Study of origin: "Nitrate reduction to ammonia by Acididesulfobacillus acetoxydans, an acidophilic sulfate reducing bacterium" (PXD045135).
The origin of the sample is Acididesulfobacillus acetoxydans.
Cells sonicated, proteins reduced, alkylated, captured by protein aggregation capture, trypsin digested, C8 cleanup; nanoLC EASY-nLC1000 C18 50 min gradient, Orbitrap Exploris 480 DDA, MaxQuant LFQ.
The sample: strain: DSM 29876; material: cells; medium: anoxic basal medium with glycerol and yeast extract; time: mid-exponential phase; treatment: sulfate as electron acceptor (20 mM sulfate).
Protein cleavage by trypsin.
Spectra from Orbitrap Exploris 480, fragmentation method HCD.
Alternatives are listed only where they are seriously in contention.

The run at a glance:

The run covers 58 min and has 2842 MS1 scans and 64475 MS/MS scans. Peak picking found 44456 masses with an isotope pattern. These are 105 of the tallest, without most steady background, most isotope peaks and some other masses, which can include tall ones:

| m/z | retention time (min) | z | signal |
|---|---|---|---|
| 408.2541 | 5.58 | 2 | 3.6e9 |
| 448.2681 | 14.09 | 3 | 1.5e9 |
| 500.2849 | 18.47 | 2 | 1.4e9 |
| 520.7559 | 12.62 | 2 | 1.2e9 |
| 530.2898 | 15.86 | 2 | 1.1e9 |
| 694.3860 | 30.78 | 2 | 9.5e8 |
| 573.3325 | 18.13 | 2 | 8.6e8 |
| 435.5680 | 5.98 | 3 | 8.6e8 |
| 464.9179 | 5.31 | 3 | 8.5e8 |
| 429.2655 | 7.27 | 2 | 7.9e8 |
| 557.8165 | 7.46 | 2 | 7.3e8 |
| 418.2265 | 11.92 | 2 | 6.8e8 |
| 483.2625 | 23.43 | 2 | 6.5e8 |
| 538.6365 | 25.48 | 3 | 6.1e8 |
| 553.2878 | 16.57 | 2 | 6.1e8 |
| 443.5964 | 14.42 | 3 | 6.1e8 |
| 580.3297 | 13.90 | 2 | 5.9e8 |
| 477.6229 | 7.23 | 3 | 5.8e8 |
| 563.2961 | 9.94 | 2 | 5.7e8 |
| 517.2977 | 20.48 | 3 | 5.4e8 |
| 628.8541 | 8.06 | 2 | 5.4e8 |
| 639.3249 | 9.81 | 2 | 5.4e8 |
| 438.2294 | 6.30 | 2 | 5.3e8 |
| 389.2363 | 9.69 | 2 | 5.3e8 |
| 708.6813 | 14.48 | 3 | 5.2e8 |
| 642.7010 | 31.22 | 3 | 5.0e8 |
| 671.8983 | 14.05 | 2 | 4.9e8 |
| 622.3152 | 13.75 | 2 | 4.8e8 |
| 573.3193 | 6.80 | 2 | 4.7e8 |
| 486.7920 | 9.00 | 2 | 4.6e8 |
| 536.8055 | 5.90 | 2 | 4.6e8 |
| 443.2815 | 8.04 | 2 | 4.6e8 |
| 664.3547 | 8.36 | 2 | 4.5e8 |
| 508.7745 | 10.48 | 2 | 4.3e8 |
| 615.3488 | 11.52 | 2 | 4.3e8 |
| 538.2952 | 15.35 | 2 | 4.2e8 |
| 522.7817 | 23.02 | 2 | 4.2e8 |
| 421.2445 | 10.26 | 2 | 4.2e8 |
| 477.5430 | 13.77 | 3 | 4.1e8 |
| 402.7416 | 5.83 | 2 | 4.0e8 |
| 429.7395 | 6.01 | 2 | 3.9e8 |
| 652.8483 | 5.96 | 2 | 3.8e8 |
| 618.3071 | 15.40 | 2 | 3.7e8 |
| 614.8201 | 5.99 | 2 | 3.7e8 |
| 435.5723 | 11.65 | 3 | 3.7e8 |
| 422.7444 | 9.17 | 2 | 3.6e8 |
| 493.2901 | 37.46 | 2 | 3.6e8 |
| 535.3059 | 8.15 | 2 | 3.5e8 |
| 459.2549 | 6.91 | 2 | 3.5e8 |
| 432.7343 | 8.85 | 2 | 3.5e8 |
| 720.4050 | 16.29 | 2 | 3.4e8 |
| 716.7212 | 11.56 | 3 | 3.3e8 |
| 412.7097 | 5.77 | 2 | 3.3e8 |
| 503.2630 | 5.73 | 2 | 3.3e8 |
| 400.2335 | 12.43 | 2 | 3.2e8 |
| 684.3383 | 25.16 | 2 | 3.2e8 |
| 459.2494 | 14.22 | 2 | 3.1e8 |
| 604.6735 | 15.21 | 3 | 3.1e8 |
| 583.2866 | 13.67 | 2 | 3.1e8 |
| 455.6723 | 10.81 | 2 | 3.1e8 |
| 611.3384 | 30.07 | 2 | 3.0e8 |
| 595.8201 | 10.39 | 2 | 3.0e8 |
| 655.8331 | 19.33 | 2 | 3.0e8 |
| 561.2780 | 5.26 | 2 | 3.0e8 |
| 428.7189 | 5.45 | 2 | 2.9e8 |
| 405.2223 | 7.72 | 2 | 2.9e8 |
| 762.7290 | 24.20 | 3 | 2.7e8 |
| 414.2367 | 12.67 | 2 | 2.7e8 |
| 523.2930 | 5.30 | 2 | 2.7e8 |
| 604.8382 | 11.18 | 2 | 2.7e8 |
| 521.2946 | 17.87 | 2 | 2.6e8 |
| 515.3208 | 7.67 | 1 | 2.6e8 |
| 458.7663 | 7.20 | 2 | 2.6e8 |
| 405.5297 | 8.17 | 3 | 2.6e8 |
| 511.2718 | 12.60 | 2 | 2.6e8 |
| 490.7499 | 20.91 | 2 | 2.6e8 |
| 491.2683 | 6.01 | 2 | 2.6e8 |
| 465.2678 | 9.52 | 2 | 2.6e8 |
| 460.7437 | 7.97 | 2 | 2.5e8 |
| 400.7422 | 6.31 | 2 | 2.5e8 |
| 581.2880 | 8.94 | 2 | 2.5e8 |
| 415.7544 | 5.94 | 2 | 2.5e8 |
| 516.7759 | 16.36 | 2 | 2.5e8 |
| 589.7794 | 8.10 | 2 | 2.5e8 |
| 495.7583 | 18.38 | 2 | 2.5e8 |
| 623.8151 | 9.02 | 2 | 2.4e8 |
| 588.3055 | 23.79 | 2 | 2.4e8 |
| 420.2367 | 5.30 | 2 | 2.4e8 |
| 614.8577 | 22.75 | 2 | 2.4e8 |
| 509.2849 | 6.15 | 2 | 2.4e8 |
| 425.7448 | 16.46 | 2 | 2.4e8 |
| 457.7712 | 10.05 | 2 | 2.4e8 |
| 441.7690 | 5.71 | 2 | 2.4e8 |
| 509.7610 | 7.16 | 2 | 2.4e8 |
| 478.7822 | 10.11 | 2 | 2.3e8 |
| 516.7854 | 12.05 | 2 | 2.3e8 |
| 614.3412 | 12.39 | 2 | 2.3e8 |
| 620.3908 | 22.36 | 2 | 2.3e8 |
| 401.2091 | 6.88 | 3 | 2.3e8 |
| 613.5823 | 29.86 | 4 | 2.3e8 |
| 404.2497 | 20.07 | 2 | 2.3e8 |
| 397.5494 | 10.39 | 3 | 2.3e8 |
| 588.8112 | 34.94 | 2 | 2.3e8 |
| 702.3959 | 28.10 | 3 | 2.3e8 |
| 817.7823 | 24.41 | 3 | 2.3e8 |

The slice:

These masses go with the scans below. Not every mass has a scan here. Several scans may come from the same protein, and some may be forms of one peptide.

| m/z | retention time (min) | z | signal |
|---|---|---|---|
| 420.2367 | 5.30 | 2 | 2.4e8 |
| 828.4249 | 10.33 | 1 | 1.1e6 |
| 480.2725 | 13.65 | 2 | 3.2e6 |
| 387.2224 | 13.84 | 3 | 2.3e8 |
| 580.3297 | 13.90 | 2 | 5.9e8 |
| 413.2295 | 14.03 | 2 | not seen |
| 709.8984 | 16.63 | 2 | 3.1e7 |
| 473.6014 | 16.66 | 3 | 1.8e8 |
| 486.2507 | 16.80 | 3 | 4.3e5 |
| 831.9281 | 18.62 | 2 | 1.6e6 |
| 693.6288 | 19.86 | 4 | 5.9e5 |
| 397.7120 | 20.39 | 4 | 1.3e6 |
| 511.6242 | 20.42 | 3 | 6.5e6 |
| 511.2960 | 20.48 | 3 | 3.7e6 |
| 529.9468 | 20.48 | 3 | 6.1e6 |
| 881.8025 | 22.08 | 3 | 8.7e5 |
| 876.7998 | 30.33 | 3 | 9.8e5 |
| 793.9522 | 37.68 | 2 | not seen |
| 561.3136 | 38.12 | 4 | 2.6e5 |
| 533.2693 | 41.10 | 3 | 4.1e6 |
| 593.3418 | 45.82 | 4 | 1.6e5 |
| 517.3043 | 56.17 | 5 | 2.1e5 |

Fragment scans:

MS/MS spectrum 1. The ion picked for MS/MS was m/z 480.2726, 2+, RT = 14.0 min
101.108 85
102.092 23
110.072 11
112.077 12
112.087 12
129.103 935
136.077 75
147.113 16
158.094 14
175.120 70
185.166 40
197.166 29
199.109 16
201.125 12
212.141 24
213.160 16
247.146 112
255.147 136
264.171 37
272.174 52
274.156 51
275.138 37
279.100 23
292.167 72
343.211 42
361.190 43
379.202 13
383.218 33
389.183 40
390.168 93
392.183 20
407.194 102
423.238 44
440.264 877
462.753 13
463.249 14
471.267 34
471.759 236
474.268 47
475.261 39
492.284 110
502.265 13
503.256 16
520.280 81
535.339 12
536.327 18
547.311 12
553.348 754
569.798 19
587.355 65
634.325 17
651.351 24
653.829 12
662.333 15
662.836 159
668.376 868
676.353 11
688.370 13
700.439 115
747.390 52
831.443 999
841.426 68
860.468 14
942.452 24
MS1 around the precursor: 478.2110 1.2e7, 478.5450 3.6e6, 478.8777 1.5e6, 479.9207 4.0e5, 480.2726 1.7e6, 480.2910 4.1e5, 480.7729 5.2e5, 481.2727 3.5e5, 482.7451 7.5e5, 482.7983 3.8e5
Proposed sequence: KYDLPAPR, 99%
Fragment assignments: 175.120 -> y1; 272.174 -> y2; 343.211 -> y3; 440.264 -> y4; 553.348 -> y5; 668.376 -> y6; 831.443 -> y7; 292.167 -> b2; 407.194 -> b3; 520.280 -> b4; 688.370 -> b6; 158.094 -> y1-NH3; 255.147 -> y2-NH3; 423.238 -> y4-NH3; 536.327 -> y5-NH3; 651.351 -> y6-NH3; 274.156 -> b2-H2O; 275.138 -> b2-NH3; 389.183 -> b3-H2O; 390.168 -> b3-NH3; 502.265 -> b4-H2O; 503.256 -> b4-NH3; 101.108 -> a1; 264.171 -> a2; 379.202 -> a3; 492.284 -> a4; 471.267 -> parent-H2O++; 471.759 -> parent-NH3++; 279.100 -> YD internal; 392.183 -> YDL internal; 112.087 -> immonium R-NH3; 136.077 -> immonium Y

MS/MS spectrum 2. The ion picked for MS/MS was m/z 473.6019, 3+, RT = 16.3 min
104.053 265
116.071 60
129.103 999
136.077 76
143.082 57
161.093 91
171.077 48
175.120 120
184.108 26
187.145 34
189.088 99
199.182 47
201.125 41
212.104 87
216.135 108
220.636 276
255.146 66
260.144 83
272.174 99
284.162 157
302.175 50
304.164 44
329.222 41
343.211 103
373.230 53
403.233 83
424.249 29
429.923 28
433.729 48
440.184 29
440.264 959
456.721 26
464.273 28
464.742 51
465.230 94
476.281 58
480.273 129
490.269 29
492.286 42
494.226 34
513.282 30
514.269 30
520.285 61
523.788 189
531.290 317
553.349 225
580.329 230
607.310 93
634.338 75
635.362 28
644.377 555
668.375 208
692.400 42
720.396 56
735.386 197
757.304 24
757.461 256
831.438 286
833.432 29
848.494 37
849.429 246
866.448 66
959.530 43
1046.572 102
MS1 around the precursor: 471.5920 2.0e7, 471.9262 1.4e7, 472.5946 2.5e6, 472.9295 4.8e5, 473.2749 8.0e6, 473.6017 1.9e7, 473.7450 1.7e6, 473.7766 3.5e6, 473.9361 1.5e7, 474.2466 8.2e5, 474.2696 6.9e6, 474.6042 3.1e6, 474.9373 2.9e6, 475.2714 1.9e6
Compared with scan 1, the neutral mass is about 459.25 Da heavier. Recurring here: that scan's y1, y2, y3, y4, y5, y6 and y7. Shifted by that mass: that scan's b3 to 866.448 (b7 here).
Proposed sequence: MKISKYDLPAPR, 99%
Fragment assignments: 175.120 -> y1; 272.174 -> y2; 343.211 -> y3; 440.264 -> y4; 220.636 -> y4++; 553.349 -> y5; 668.375 -> y6; 831.438 -> y7; 959.530 -> y8; 480.273 -> y8++; 1046.572 -> y9; 523.788 -> y9++; 580.329 -> y10++; 644.377 -> y11++; 429.923 -> y11+++; 260.144 -> b2; 373.230 -> b3; 866.448 -> b7; 433.729 -> b7++; 490.269 -> b8++; 255.146 -> y2-NH3; 849.429 -> b7-NH3; 201.125 -> IS internal; 216.135 -> SK internal; 329.222 -> KIS internal; 492.286 -> ISKY internal; 494.226 -> SKYD internal; 104.053 -> immonium M; 136.077 -> immonium Y
Another precursor seems to contribute: STLLQVER [z=2] - 189.088 -> b2; 302.175 -> b3; 304.164 -> y2; 403.233 -> y3; 531.290 -> y4; 757.461 -> y6

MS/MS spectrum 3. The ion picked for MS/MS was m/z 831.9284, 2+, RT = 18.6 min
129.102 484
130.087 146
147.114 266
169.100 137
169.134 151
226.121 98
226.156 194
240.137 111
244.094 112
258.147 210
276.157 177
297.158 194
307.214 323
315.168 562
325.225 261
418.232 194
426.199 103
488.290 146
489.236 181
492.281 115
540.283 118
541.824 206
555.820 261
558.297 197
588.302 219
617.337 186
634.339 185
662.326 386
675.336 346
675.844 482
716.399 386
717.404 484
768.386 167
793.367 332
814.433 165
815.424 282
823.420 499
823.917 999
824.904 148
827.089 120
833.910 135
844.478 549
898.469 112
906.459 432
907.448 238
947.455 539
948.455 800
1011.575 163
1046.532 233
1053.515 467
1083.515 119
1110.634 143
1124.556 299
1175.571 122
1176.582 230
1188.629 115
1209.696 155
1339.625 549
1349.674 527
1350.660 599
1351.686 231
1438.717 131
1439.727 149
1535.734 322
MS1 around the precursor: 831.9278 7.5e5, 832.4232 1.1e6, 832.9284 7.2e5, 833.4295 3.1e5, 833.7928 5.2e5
Proposed sequence: KPVYEVPEATMAAEK, 99%
Fragment assignments: 147.114 -> y1; 276.157 -> y2; 418.232 -> y4; 947.455 -> y9; 1046.532 -> y10; 1175.571 -> y11; 226.156 -> b2; 325.225 -> b3; 488.290 -> b4; 617.337 -> b5; 716.399 -> b6; 129.102 -> y1-H2O; 130.087 -> y1-NH3; 258.147 -> y2-H2O; 307.214 -> b3-H2O; 823.420 -> parent-NH3++; 489.236 -> PVYE internal; 588.302 -> PVYEV internal
Another precursor seems to contribute: KGEPQAFLMGNSATGR [z=2] - 315.168 -> b3; 540.283 -> b5; 662.326 -> y7; 793.367 -> y8; 1053.515 -> y10; 1124.556 -> y11; 1349.674 -> y13; 1535.734 -> y15

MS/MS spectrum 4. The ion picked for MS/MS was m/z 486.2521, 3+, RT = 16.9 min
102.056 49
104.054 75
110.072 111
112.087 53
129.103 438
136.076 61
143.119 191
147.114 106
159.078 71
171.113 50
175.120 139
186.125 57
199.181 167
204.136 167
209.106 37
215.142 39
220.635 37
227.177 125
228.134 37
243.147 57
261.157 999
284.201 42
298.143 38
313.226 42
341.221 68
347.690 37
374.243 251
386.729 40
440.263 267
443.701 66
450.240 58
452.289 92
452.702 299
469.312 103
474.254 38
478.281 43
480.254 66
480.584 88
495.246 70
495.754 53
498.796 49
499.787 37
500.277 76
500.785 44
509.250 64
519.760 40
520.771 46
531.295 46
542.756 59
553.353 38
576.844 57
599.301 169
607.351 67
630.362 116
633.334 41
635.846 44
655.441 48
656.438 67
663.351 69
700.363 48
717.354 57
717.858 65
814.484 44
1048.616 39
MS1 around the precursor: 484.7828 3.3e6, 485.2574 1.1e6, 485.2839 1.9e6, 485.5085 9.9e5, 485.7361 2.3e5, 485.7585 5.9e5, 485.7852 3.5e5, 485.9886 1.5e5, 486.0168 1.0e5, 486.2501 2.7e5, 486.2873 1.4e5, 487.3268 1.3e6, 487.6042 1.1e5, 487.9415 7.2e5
Against scan 2, this peptide measures about 37.95 Da heavier. Shared peaks include scan 2's y1, y4, y4++ and y5. Shifted by that mass, divided by the ion's charge: scan 2's b7++ to 452.702, b8++ to 509.250, y9++ to 542.756, y10++ to 599.301, y11++ to 663.351.
Proposed sequence: MKISKYDLPAPR, carrying a calcium ion in place of two protons (+37.947 Da) at an undetermined site, 90%
Fragment assignments: 175.120 -> y1; 440.263 -> y4; 220.635 -> y4++; 553.353 -> y5; 542.756 -> y9++; 599.301 -> y10++; 663.351 -> y11++; 452.702 -> b7++; 509.250 -> b8++; 443.701 -> b7-H2O++; 104.054 -> immonium M; 112.087 -> immonium R-NH3; 136.076 -> immonium Y

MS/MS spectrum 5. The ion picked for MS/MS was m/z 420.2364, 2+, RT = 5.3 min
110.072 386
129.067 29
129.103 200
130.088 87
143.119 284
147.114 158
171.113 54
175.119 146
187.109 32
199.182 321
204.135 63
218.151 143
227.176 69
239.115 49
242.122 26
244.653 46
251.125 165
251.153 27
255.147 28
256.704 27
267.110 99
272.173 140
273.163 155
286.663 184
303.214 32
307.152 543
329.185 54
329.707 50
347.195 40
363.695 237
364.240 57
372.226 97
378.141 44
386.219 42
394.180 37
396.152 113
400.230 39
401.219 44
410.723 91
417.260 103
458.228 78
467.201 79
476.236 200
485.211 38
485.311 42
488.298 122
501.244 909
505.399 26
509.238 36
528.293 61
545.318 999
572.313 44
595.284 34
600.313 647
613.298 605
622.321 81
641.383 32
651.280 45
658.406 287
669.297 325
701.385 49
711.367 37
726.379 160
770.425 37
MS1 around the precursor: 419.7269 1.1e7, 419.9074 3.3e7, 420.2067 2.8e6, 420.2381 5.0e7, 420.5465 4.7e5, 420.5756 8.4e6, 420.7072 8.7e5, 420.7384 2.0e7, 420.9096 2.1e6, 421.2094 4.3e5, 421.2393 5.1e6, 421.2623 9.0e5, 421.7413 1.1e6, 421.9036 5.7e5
Proposed sequence: LLHEEAK, 99%
Fragment assignments: 147.114 -> y1; 218.151 -> y2; 347.195 -> y3; 476.236 -> y4; 613.298 -> y5; 307.152 -> y5++; 726.379 -> y6; 363.695 -> y6++; 227.176 -> b2; 364.240 -> b3; 622.321 -> b5; 129.103 -> y1-H2O; 130.088 -> y1-NH3; 329.185 -> y3-H2O; 458.228 -> y4-H2O; 595.284 -> y5-H2O; 199.182 -> a2; 378.141 -> HEE-H2O internal; 396.152 -> HEE internal; 509.238 -> LHEE internal; 110.072 -> immonium H

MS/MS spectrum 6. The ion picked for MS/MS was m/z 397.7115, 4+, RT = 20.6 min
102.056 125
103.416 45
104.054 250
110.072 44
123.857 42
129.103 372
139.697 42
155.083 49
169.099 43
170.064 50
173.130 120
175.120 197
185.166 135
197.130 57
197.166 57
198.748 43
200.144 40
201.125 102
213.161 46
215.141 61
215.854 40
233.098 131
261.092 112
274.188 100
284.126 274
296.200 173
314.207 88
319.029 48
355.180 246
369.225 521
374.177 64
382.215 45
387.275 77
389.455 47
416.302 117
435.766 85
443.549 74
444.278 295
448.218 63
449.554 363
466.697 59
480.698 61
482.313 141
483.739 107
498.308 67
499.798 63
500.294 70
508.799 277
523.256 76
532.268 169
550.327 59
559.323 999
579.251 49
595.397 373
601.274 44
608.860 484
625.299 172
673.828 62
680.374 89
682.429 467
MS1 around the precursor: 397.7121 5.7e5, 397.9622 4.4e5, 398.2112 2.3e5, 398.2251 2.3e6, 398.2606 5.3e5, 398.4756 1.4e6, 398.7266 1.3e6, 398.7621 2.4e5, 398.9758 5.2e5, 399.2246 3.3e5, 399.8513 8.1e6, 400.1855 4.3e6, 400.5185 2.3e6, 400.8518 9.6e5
Proposed sequence: KIPGEPAAAAQELVR with a calcium ion in place of two protons (+37.947 Da) (unlocalised), 40%
Fragment assignments: 175.120 -> y1; 274.188 -> y2; 387.275 -> y3; 448.218 -> y8++; 483.739 -> y9++; 532.268 -> y10++; 625.299 -> y12++; 673.828 -> y13++; 601.274 -> b12++; 523.256 -> y10-H2O++; 102.056 -> immonium E

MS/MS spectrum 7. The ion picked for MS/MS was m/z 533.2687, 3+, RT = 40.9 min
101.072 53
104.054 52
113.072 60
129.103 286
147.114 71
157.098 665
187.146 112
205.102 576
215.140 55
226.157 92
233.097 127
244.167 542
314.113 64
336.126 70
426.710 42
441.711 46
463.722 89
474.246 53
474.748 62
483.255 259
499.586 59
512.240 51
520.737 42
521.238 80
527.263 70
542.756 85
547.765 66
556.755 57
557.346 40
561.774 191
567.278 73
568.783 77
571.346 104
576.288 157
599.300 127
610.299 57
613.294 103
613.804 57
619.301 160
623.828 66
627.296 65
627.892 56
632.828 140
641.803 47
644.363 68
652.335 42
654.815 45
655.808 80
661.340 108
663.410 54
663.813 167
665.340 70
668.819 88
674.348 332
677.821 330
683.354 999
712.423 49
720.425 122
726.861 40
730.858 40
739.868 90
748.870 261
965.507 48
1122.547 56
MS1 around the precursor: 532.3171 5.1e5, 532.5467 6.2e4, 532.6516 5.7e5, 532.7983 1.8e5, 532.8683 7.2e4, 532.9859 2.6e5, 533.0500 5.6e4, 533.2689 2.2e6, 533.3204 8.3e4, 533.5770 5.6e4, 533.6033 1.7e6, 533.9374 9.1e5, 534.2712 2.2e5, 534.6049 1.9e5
Proposed sequence: no confident match

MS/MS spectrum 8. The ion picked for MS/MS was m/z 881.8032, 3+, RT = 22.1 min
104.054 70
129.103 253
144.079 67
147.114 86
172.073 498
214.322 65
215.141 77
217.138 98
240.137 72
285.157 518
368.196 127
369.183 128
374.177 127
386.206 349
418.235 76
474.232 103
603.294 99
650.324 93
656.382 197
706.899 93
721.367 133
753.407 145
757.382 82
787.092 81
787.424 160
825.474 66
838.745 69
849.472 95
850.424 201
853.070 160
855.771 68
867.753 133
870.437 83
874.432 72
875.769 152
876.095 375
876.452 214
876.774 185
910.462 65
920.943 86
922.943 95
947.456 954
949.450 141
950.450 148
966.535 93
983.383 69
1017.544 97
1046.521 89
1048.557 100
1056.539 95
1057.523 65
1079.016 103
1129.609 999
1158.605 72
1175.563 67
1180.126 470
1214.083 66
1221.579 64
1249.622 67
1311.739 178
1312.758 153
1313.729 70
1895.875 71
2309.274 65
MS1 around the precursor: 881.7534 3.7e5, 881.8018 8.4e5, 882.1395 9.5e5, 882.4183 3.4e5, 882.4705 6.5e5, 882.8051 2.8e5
Relative to scan 3, this peptide measures about 980.55 Da heavier. The peaks in common include that scan's y1, y4, y9, y10 and y11.
Proposed sequence: NGITPQTIRKPVYEVPEATMAAEK, 90%
Fragment assignments: 147.114 -> y1; 418.235 -> y4; 650.324 -> y6; 721.367 -> y7; 947.456 -> y9; 474.232 -> y9++; 1046.521 -> y10; 1175.563 -> y11; 966.535 -> y17++; 1129.609 -> y20++; 1180.126 -> y21++; 787.092 -> y21+++; 172.073 -> b2; 285.157 -> b3; 386.206 -> b4; 129.103 -> y1-H2O; 368.196 -> b4-H2O; 369.183 -> b4-NH3; 144.079 -> a2; 215.141 -> IT internal; 104.054 -> immonium M; 787.424 -> y21+++ M+1

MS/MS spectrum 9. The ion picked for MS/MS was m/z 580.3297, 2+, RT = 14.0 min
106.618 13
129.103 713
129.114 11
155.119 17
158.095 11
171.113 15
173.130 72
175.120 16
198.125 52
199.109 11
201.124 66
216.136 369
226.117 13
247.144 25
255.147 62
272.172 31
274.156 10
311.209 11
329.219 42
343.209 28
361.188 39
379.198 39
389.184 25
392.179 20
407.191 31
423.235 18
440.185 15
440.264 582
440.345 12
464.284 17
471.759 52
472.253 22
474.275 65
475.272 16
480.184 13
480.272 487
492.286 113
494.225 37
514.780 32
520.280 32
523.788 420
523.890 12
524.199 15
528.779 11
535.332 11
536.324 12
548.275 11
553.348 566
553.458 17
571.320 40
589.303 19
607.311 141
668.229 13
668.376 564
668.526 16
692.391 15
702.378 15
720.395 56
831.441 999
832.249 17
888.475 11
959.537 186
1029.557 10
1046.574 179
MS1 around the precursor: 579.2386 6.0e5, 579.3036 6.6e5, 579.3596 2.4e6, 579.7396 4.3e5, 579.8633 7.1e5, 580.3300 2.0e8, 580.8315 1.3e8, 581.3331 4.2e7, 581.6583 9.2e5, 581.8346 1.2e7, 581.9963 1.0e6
Compared with scan 1, this peptide measures about 200.11 Da heavier. Recurring here: scan 1's y1, y2, y3, y4, y5, y6 and y7. Shifted by that mass: that scan's b2 to 492.286 (b4 here), b3 to 607.311 (b5 here), b4 to 720.395 (b6 here).
Proposed sequence: ISKYDLPAPR, 99%
Fragment assignments: 175.120 -> y1; 272.172 -> y2; 343.209 -> y3; 440.264 -> y4; 553.348 -> y5; 668.376 -> y6; 831.441 -> y7; 959.537 -> y8; 480.272 -> y8++; 1046.574 -> y9; 523.788 -> y9++; 201.124 -> b2; 329.219 -> b3; 492.286 -> b4; 607.311 -> b5; 720.395 -> b6; 158.095 -> y1-NH3; 255.147 -> y2-NH3; 423.235 -> y4-NH3; 536.324 -> y5-NH3; 471.759 -> y8-NH3++; 514.780 -> y9-H2O++; 311.209 -> b3-H2O; 474.275 -> b4-H2O; 589.303 -> b5-H2O; 173.130 -> a2; 571.320 -> parent-H2O++; 198.125 -> SK-H2O internal; 216.136 -> SK internal; 361.188 -> SKY-H2O internal; 379.198 -> SKY internal; 407.191 -> KYD internal; 494.225 -> SKYD internal; 520.280 -> KYDL internal; 129.114 -> immonium R

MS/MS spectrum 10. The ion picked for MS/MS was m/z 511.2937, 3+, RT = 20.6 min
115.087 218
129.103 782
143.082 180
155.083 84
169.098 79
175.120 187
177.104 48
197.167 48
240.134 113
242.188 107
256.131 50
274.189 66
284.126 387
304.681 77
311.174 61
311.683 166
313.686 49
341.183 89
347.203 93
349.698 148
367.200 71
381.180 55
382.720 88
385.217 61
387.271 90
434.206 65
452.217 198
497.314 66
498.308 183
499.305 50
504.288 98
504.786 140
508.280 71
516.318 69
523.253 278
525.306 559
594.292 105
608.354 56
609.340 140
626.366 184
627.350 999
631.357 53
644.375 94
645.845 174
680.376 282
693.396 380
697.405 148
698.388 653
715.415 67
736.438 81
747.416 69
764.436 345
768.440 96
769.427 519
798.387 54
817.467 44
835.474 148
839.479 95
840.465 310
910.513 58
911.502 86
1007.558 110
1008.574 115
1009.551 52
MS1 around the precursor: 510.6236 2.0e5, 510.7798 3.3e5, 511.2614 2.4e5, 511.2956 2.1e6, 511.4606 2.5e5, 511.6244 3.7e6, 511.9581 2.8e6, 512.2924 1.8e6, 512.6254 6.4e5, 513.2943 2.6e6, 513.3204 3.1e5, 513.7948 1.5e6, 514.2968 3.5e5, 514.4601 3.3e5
Proposed sequence: no confident match

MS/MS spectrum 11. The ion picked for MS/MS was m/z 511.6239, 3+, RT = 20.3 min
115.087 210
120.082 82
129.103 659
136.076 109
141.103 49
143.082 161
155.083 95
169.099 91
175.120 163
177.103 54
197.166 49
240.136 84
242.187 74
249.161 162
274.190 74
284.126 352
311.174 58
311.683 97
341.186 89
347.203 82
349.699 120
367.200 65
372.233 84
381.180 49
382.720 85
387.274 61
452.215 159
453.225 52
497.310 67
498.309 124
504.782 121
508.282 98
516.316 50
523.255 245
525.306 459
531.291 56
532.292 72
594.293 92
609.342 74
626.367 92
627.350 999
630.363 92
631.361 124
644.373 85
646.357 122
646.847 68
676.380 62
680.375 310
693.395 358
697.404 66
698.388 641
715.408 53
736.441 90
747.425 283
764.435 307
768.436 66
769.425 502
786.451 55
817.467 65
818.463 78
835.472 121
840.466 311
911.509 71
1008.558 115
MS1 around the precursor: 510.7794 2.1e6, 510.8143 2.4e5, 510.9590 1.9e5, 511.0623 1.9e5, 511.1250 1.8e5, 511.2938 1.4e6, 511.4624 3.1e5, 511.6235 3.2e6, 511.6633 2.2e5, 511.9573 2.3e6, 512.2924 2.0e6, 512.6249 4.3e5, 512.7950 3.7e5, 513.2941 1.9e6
Proposed sequence: KIPGEPAAAAQ(-nh3)ELVR, 70%
Fragment assignments: 175.120 -> y1; 274.190 -> y2; 387.274 -> y3; 516.316 -> y4; 627.350 -> y5; 698.388 -> y6; 349.699 -> y6++; 769.425 -> y7; 840.466 -> y8; 911.509 -> y9; 1008.558 -> y10; 504.782 -> y10++; 242.187 -> b2; 525.306 -> b5; 311.683 -> b6++; 693.395 -> b7; 347.203 -> b7++; 764.435 -> b8; 382.720 -> b8++; 835.472 -> b9; 498.309 -> y4-H2O; 609.342 -> y5-H2O; 680.375 -> y6-H2O; 341.186 -> y6-NH3++; 508.282 -> b5-NH3; 676.380 -> b7-NH3; 817.467 -> b9-H2O; 497.310 -> a5; 736.441 -> a8; 115.087 -> AA-CO internal; 141.103 -> PA-CO internal; 143.082 -> AA internal; 155.083 -> PG internal; 169.099 -> PA internal; 240.136 -> PAA internal; 284.126 -> PGE internal; 311.174 -> PAAA internal; 381.180 -> PGEP internal; 452.215 -> PGEPA internal; 523.255 -> PGEPAA internal

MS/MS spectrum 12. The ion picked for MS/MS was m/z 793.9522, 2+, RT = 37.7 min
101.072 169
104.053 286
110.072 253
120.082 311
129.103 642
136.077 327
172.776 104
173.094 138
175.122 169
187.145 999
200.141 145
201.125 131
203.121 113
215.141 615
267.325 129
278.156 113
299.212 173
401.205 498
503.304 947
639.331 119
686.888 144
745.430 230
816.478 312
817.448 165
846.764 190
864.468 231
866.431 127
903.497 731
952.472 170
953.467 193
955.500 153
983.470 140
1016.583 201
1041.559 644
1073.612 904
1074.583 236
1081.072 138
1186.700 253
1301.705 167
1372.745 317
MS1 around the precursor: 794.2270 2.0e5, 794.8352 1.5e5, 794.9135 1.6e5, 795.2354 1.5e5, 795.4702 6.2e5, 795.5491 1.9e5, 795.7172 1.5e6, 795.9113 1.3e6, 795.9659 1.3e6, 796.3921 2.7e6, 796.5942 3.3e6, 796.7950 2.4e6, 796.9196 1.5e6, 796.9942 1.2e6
Proposed sequence: TLADLGLSALEPKMK, 99%
Fragment assignments: 278.156 -> y2; 503.304 -> y4; 745.430 -> y6; 816.478 -> y7; 903.497 -> y8; 1016.583 -> y9; 1073.612 -> y10; 1186.700 -> y11; 1301.705 -> y12; 1372.745 -> y13; 686.888 -> y13++; 215.141 -> b2; 401.205 -> b4; 129.103 -> y1-H2O; 187.145 -> a2; 201.125 -> LS internal; 104.053 -> immonium M

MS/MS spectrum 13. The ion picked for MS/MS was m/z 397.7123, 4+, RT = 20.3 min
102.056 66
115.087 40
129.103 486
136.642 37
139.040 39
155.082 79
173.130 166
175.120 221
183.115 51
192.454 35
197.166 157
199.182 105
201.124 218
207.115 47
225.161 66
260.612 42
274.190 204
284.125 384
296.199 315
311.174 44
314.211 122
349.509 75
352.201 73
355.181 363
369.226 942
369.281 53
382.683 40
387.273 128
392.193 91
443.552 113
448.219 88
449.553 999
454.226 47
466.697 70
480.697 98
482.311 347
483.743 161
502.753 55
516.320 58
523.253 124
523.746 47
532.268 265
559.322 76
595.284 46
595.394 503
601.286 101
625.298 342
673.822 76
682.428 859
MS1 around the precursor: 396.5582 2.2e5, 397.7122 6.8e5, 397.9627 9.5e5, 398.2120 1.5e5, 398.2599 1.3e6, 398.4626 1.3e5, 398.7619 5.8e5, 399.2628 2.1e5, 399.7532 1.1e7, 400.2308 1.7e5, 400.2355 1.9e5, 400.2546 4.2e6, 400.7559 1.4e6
Proposed sequence: KIPGEPAAAAQELVR + a calcium ion in place of two protons (+37.947 Da) (site open), 90%
Fragment assignments: 175.120 -> y1; 274.190 -> y2; 387.273 -> y3; 448.219 -> y8++; 483.743 -> y9++; 532.268 -> y10++; 625.298 -> y12++; 673.822 -> y13++; 601.286 -> b12++; 523.253 -> y10-H2O++; 523.746 -> y10-NH3++; 225.161 -> b2-NH3; 102.056 -> immonium E

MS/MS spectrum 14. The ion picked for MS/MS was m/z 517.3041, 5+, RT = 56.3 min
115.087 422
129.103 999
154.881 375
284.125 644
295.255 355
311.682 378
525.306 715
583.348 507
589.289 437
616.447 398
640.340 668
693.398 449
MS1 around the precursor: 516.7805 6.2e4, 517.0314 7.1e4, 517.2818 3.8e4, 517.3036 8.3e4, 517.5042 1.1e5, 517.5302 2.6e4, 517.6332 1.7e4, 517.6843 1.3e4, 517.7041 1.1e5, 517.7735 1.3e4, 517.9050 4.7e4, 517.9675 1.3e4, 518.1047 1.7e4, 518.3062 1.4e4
Proposed sequence: KIPGEPAAAAQELVRLLHEEAKVL, 60%
Fragment assignments: 583.348 -> y15+++; 525.306 -> b5; 311.682 -> b6++; 693.398 -> b7; 284.125 -> PGE internal

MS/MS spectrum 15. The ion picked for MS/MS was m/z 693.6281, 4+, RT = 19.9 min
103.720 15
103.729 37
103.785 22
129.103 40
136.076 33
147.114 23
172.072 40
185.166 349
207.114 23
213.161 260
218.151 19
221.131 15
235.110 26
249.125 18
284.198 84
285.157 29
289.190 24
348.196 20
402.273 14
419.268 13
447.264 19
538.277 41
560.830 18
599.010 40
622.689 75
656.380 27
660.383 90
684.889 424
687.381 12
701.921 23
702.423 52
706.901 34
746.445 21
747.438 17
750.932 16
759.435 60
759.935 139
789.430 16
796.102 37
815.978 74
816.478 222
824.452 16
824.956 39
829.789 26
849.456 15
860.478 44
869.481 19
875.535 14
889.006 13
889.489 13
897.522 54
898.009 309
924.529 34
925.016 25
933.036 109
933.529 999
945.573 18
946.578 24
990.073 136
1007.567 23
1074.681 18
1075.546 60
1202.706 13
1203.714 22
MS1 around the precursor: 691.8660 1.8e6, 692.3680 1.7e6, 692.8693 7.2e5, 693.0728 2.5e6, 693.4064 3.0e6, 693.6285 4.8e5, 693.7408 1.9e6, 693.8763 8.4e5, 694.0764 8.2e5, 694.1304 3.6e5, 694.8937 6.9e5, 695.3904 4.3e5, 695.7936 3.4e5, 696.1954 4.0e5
Against scan 8, this peptide measures about 128.10 Da heavier. Recurring here: scan 8's b2, b3 and y1. Shifted by that mass, divided by the ion's charge: scan 8's y7 to 849.456 (y8 here), y9 to 1075.546 (y10 here), y9++ to 538.277 (y10++ here), y21+++ to 829.789 (y22+++ here).
Proposed sequence: NGITPQTIRKPVYEVPEATMAAEKK, 90%
Fragment assignments: 147.114 -> y1; 849.456 -> y8; 1075.546 -> y10; 538.277 -> y10++; 687.381 -> y18+++; 796.102 -> y21+++; 829.789 -> y22+++; 172.072 -> b2; 285.157 -> b3; 129.103 -> y1-H2O; 136.076 -> immonium Y
Another precursor seems to contribute: VLAYLDTVEKAKSKEIAAK [z=3] - 213.161 -> b2; 218.151 -> y2; 284.198 -> b3; 289.190 -> y3; 402.273 -> y4; 447.264 -> b4; 746.445 -> y7; 945.573 -> y9

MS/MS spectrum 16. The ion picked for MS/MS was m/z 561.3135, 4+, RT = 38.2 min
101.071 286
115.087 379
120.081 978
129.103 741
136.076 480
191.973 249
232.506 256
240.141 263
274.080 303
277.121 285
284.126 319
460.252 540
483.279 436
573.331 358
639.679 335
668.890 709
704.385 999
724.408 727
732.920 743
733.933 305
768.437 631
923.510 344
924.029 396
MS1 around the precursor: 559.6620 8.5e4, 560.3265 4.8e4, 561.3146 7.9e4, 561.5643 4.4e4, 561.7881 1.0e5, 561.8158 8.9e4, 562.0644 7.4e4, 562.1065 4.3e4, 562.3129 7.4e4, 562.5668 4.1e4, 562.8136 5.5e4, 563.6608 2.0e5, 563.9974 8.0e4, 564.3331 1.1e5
Proposed sequence: IPGEPAAAAQELVRLLHEEAK, 60%
Fragment assignments: 668.890 -> y11++; 732.920 -> y12++; 768.437 -> y13++; 923.510 -> y17++; 129.103 -> y1-H2O; 724.408 -> y12-NH3++; 284.126 -> PGE internal; 101.071 -> immonium Q

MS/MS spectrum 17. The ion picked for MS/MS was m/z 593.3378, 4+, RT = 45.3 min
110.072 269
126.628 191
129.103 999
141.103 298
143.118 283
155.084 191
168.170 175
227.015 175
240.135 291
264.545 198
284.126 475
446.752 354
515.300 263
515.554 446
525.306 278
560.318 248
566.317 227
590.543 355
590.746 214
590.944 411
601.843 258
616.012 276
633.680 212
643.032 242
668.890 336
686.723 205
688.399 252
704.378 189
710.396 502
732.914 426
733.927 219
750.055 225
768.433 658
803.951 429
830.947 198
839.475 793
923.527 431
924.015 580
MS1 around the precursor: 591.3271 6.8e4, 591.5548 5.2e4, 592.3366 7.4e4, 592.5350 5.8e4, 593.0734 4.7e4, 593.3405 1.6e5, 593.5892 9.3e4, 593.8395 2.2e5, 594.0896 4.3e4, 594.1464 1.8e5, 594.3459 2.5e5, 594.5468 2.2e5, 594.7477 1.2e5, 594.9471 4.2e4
Proposed sequence: KIPGEPAAAAQELVRLLHEEAK, 90%
Fragment assignments: 839.475 -> y7; 668.890 -> y11++; 732.914 -> y12++; 768.433 -> y13++; 803.951 -> y14++; 923.527 -> y17++; 616.012 -> y17+++; 710.396 -> y20+++; 525.306 -> b5; 129.103 -> y1-H2O; 830.947 -> y15-NH3++; 240.135 -> PAA internal; 284.126 -> PGE internal; 110.072 -> immonium H

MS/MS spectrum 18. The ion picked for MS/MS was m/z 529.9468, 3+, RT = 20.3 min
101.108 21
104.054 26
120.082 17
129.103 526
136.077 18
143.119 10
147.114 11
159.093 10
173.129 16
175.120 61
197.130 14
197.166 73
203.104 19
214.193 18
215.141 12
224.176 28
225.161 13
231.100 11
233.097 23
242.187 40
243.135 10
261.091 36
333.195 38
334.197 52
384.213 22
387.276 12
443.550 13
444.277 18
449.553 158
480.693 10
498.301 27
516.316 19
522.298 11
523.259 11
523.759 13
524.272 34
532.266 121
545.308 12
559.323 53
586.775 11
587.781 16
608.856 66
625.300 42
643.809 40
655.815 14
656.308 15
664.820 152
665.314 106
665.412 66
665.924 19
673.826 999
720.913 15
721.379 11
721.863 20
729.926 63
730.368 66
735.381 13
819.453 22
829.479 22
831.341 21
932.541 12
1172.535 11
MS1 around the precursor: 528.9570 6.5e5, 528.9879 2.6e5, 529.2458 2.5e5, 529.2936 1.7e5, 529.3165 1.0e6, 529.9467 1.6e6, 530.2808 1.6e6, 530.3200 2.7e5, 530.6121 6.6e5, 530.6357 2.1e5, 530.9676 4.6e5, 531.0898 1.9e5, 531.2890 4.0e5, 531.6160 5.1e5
Proposed sequence: KIPGEPAAAAQELVR and a calcium ion in place of two protons (+37.947 Da), position not fixed by the fragments, 40%
Fragment assignments: 175.120 -> y1; 387.276 -> y3; 532.266 -> y10++; 625.300 -> y12++; 673.826 -> y13++; 449.553 -> y13+++; 730.368 -> y14++; 242.187 -> b2; 523.259 -> y10-H2O++; 587.781 -> y11-H2O++; 664.820 -> y13-H2O++; 665.314 -> y13-NH3++; 224.176 -> b2-H2O; 225.161 -> b2-NH3; 101.108 -> a1; 214.193 -> a2; 524.272 -> parent-NH3+++; 523.759 -> y10-H2O++ M+1

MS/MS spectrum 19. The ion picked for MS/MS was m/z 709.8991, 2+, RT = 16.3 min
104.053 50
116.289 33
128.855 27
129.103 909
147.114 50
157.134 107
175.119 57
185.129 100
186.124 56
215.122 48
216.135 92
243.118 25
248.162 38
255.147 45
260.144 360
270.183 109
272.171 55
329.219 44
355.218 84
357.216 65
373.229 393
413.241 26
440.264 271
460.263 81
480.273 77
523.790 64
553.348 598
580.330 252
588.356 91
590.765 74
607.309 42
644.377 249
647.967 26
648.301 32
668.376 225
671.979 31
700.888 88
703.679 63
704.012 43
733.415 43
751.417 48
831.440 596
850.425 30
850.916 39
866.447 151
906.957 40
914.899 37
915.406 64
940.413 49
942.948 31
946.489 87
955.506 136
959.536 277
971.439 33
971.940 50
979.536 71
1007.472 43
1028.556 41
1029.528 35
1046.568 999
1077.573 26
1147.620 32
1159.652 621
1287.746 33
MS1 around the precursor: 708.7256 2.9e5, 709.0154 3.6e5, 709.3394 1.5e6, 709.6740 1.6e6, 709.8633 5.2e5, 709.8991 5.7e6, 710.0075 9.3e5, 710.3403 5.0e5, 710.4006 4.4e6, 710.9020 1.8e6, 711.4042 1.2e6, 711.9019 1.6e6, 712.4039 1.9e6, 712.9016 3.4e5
Same neutral mass as scan 2, in a different charge state and at about the same time. Shared peaks include scan 2's y6, y7, y8, y8++, y9, y9++, y10++ and y11++.
Proposed sequence: MKISKYDLPAPR, 99%
Fragment assignments: 175.119 -> y1; 272.171 -> y2; 440.264 -> y4; 553.348 -> y5; 668.376 -> y6; 831.440 -> y7; 959.536 -> y8; 480.273 -> y8++; 1046.568 -> y9; 523.790 -> y9++; 1159.652 -> y10; 580.330 -> y10++; 1287.746 -> y11; 644.377 -> y11++; 260.144 -> b2; 373.229 -> b3; 460.263 -> b4; 588.356 -> b5; 751.417 -> b6; 866.447 -> b7; 979.536 -> b8; 1147.620 -> b10; 255.147 -> y2-NH3; 1028.556 -> y9-H2O; 243.118 -> b2-NH3; 355.218 -> b3-H2O; 733.415 -> b6-H2O; 700.888 -> parent-H2O++; 216.135 -> SK internal; 329.219 -> KIS internal; 104.053 -> immonium M

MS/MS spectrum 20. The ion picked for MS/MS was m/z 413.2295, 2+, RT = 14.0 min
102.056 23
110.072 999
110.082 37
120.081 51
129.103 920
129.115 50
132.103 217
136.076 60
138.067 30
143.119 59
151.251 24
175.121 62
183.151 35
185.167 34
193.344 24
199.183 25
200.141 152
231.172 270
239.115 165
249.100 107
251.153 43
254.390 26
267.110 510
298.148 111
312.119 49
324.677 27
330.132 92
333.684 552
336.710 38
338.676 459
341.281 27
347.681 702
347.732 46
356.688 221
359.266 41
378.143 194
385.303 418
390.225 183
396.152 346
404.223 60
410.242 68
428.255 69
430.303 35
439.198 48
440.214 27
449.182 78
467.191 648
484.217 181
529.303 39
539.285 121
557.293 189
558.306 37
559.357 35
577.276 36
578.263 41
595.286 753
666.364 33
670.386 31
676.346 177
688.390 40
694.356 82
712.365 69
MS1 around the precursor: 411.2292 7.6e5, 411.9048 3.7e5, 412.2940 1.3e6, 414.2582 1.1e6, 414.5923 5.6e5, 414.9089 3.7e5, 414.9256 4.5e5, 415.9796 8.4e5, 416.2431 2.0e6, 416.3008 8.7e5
Proposed sequence: HEEAKVL, 99%
Fragment assignments: 132.103 -> y1; 231.172 -> y2; 359.266 -> y3; 430.303 -> y4; 688.390 -> y6; 267.110 -> b2; 396.152 -> b3; 467.191 -> b4; 595.286 -> b5; 298.148 -> b5++; 694.356 -> b6; 347.681 -> b6++; 670.386 -> y6-H2O; 249.100 -> b2-H2O; 378.143 -> b3-H2O; 449.182 -> b4-H2O; 577.276 -> b5-H2O; 578.263 -> b5-NH3; 676.346 -> b6-H2O; 338.676 -> b6-H2O++; 239.115 -> a2; 439.198 -> a4; 666.364 -> a6; 404.223 -> parent-H2O++; 200.141 -> AK internal; 312.119 -> EEA-H2O internal; 330.132 -> EEA internal; 428.255 -> EAKV internal; 102.056 -> immonium E; 110.072 -> immonium H

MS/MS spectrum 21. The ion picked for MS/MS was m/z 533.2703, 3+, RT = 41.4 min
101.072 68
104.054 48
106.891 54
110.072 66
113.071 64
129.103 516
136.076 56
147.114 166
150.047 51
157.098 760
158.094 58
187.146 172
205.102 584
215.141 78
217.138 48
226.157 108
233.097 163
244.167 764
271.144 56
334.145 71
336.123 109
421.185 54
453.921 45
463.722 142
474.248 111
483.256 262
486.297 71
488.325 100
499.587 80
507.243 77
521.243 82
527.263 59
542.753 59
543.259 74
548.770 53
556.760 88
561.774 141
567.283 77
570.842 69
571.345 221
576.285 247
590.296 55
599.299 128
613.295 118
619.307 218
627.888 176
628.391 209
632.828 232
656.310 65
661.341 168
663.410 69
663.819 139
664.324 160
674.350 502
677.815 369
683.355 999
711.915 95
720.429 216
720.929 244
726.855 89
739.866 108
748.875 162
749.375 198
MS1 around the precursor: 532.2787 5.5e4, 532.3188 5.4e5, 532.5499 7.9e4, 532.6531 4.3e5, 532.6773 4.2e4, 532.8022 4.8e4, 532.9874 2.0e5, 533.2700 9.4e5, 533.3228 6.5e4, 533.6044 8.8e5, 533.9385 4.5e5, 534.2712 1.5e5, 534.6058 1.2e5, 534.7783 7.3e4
Proposed sequence: TMTLADLGLSALEPK with a potassium ion in place of a proton (+37.956 Da); the site is not settled, 90%
Fragment assignments: 147.114 -> y1; 244.167 -> y2; 486.297 -> y4; 576.285 -> y11++; 632.828 -> y12++; 683.355 -> y13++; 748.875 -> y14++; 499.587 -> y14+++; 233.097 -> b2; 334.145 -> b3; 129.103 -> y1-H2O; 226.157 -> y2-H2O; 567.283 -> y11-H2O++; 674.350 -> y13-H2O++; 739.866 -> y14-H2O++; 205.102 -> a2; 527.263 -> parent-H2O+++; 104.054 -> immonium M; 749.375 -> y14++ M+1

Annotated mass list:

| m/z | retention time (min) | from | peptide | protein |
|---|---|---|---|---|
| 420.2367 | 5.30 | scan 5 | LLHEEAK | Electron transfer flavoprotein subunit beta (A0A8S0X370) |
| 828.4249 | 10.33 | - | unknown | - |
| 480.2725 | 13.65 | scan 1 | KYDLPAPR | Electron transfer flavoprotein subunit beta (A0A8S0X370) |
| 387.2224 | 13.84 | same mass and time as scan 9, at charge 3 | ISKYDLPAPR | Electron transfer flavoprotein subunit beta (A0A8S0X370) |
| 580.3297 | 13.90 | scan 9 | ISKYDLPAPR | Electron transfer flavoprotein subunit beta (A0A8S0X370) |
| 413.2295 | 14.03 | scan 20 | HEEAKVL | Electron transfer flavoprotein subunit beta (A0A8S0X370) |
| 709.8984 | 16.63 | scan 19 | MKISKYDLPAPR | Electron transfer flavoprotein subunit beta (A0A8S0X370) |
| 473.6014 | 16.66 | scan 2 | MKISKYDLPAPR | Electron transfer flavoprotein subunit beta (A0A8S0X370) |
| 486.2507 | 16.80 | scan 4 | MKISKYDLPAPR, carrying a calcium ion in place of two protons (+37.947 Da) at an undetermined site | Electron transfer flavoprotein subunit beta (A0A8S0X370) |
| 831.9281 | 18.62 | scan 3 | KPVYEVPEATMAAEK | uvrB |
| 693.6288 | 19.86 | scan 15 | NGITPQTIRKPVYEVPEATMAAEKK | uvrB |
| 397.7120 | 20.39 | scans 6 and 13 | KIPGEPAAAAQELVR with a calcium ion in place of two protons (+37.947 Da); the site is not settled | Electron transfer flavoprotein subunit beta (A0A8S0X370) |
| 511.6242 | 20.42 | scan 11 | KIPGEPAAAAQ(-nh3)ELVR (uncertain) | Electron transfer flavoprotein subunit beta (A0A8S0X370), if the peptide is right |
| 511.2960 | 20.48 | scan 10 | unknown | - |
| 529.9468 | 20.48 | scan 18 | KIPGEPAAAAQELVR plus a calcium ion in place of two protons (+37.947 Da), site not determined (only a guess) | Electron transfer flavoprotein subunit beta (A0A8S0X370), if the peptide is right |
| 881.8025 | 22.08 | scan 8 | NGITPQTIRKPVYEVPEATMAAEK | uvrB |
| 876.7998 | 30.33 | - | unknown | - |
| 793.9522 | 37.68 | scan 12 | TLADLGLSALEPKMK | Electron transfer flavoprotein subunit beta (A0A8S0X370) |
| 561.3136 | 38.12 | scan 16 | IPGEPAAAAQELVRLLHEEAK (uncertain) | Electron transfer flavoprotein subunit beta (A0A8S0X370), if the peptide is right |
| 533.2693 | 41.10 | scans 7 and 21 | TMTLADLGLSALEPK, carrying a potassium ion in place of a proton (+37.956 Da) at an undetermined site | Electron transfer flavoprotein subunit beta (A0A8S0X370) |
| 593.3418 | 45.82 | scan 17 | KIPGEPAAAAQELVRLLHEEAK | Electron transfer flavoprotein subunit beta (A0A8S0X370) |
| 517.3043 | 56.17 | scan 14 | KIPGEPAAAAQELVRLLHEEAKVL (uncertain) | Electron transfer flavoprotein subunit beta (A0A8S0X370), if the peptide is right |

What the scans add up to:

- Scans 1, 2, 4, 5, 9, 12, 13, 17, 19, 20 and 21: 9 peptides of Electron transfer flavoprotein subunit beta (DEACI_0459, A0A8S0X370). These scans cover residues 203-229 and 234-257 of its 257 residues. Scans 6, 11, 14, 16 and 18 may belong here too.
- Scans 3, 8 and 15: 3 peptides of UvrABC system protein B (uvrB, A0A8S0XAC8). These scans cover residues 579-603 of its 694 residues.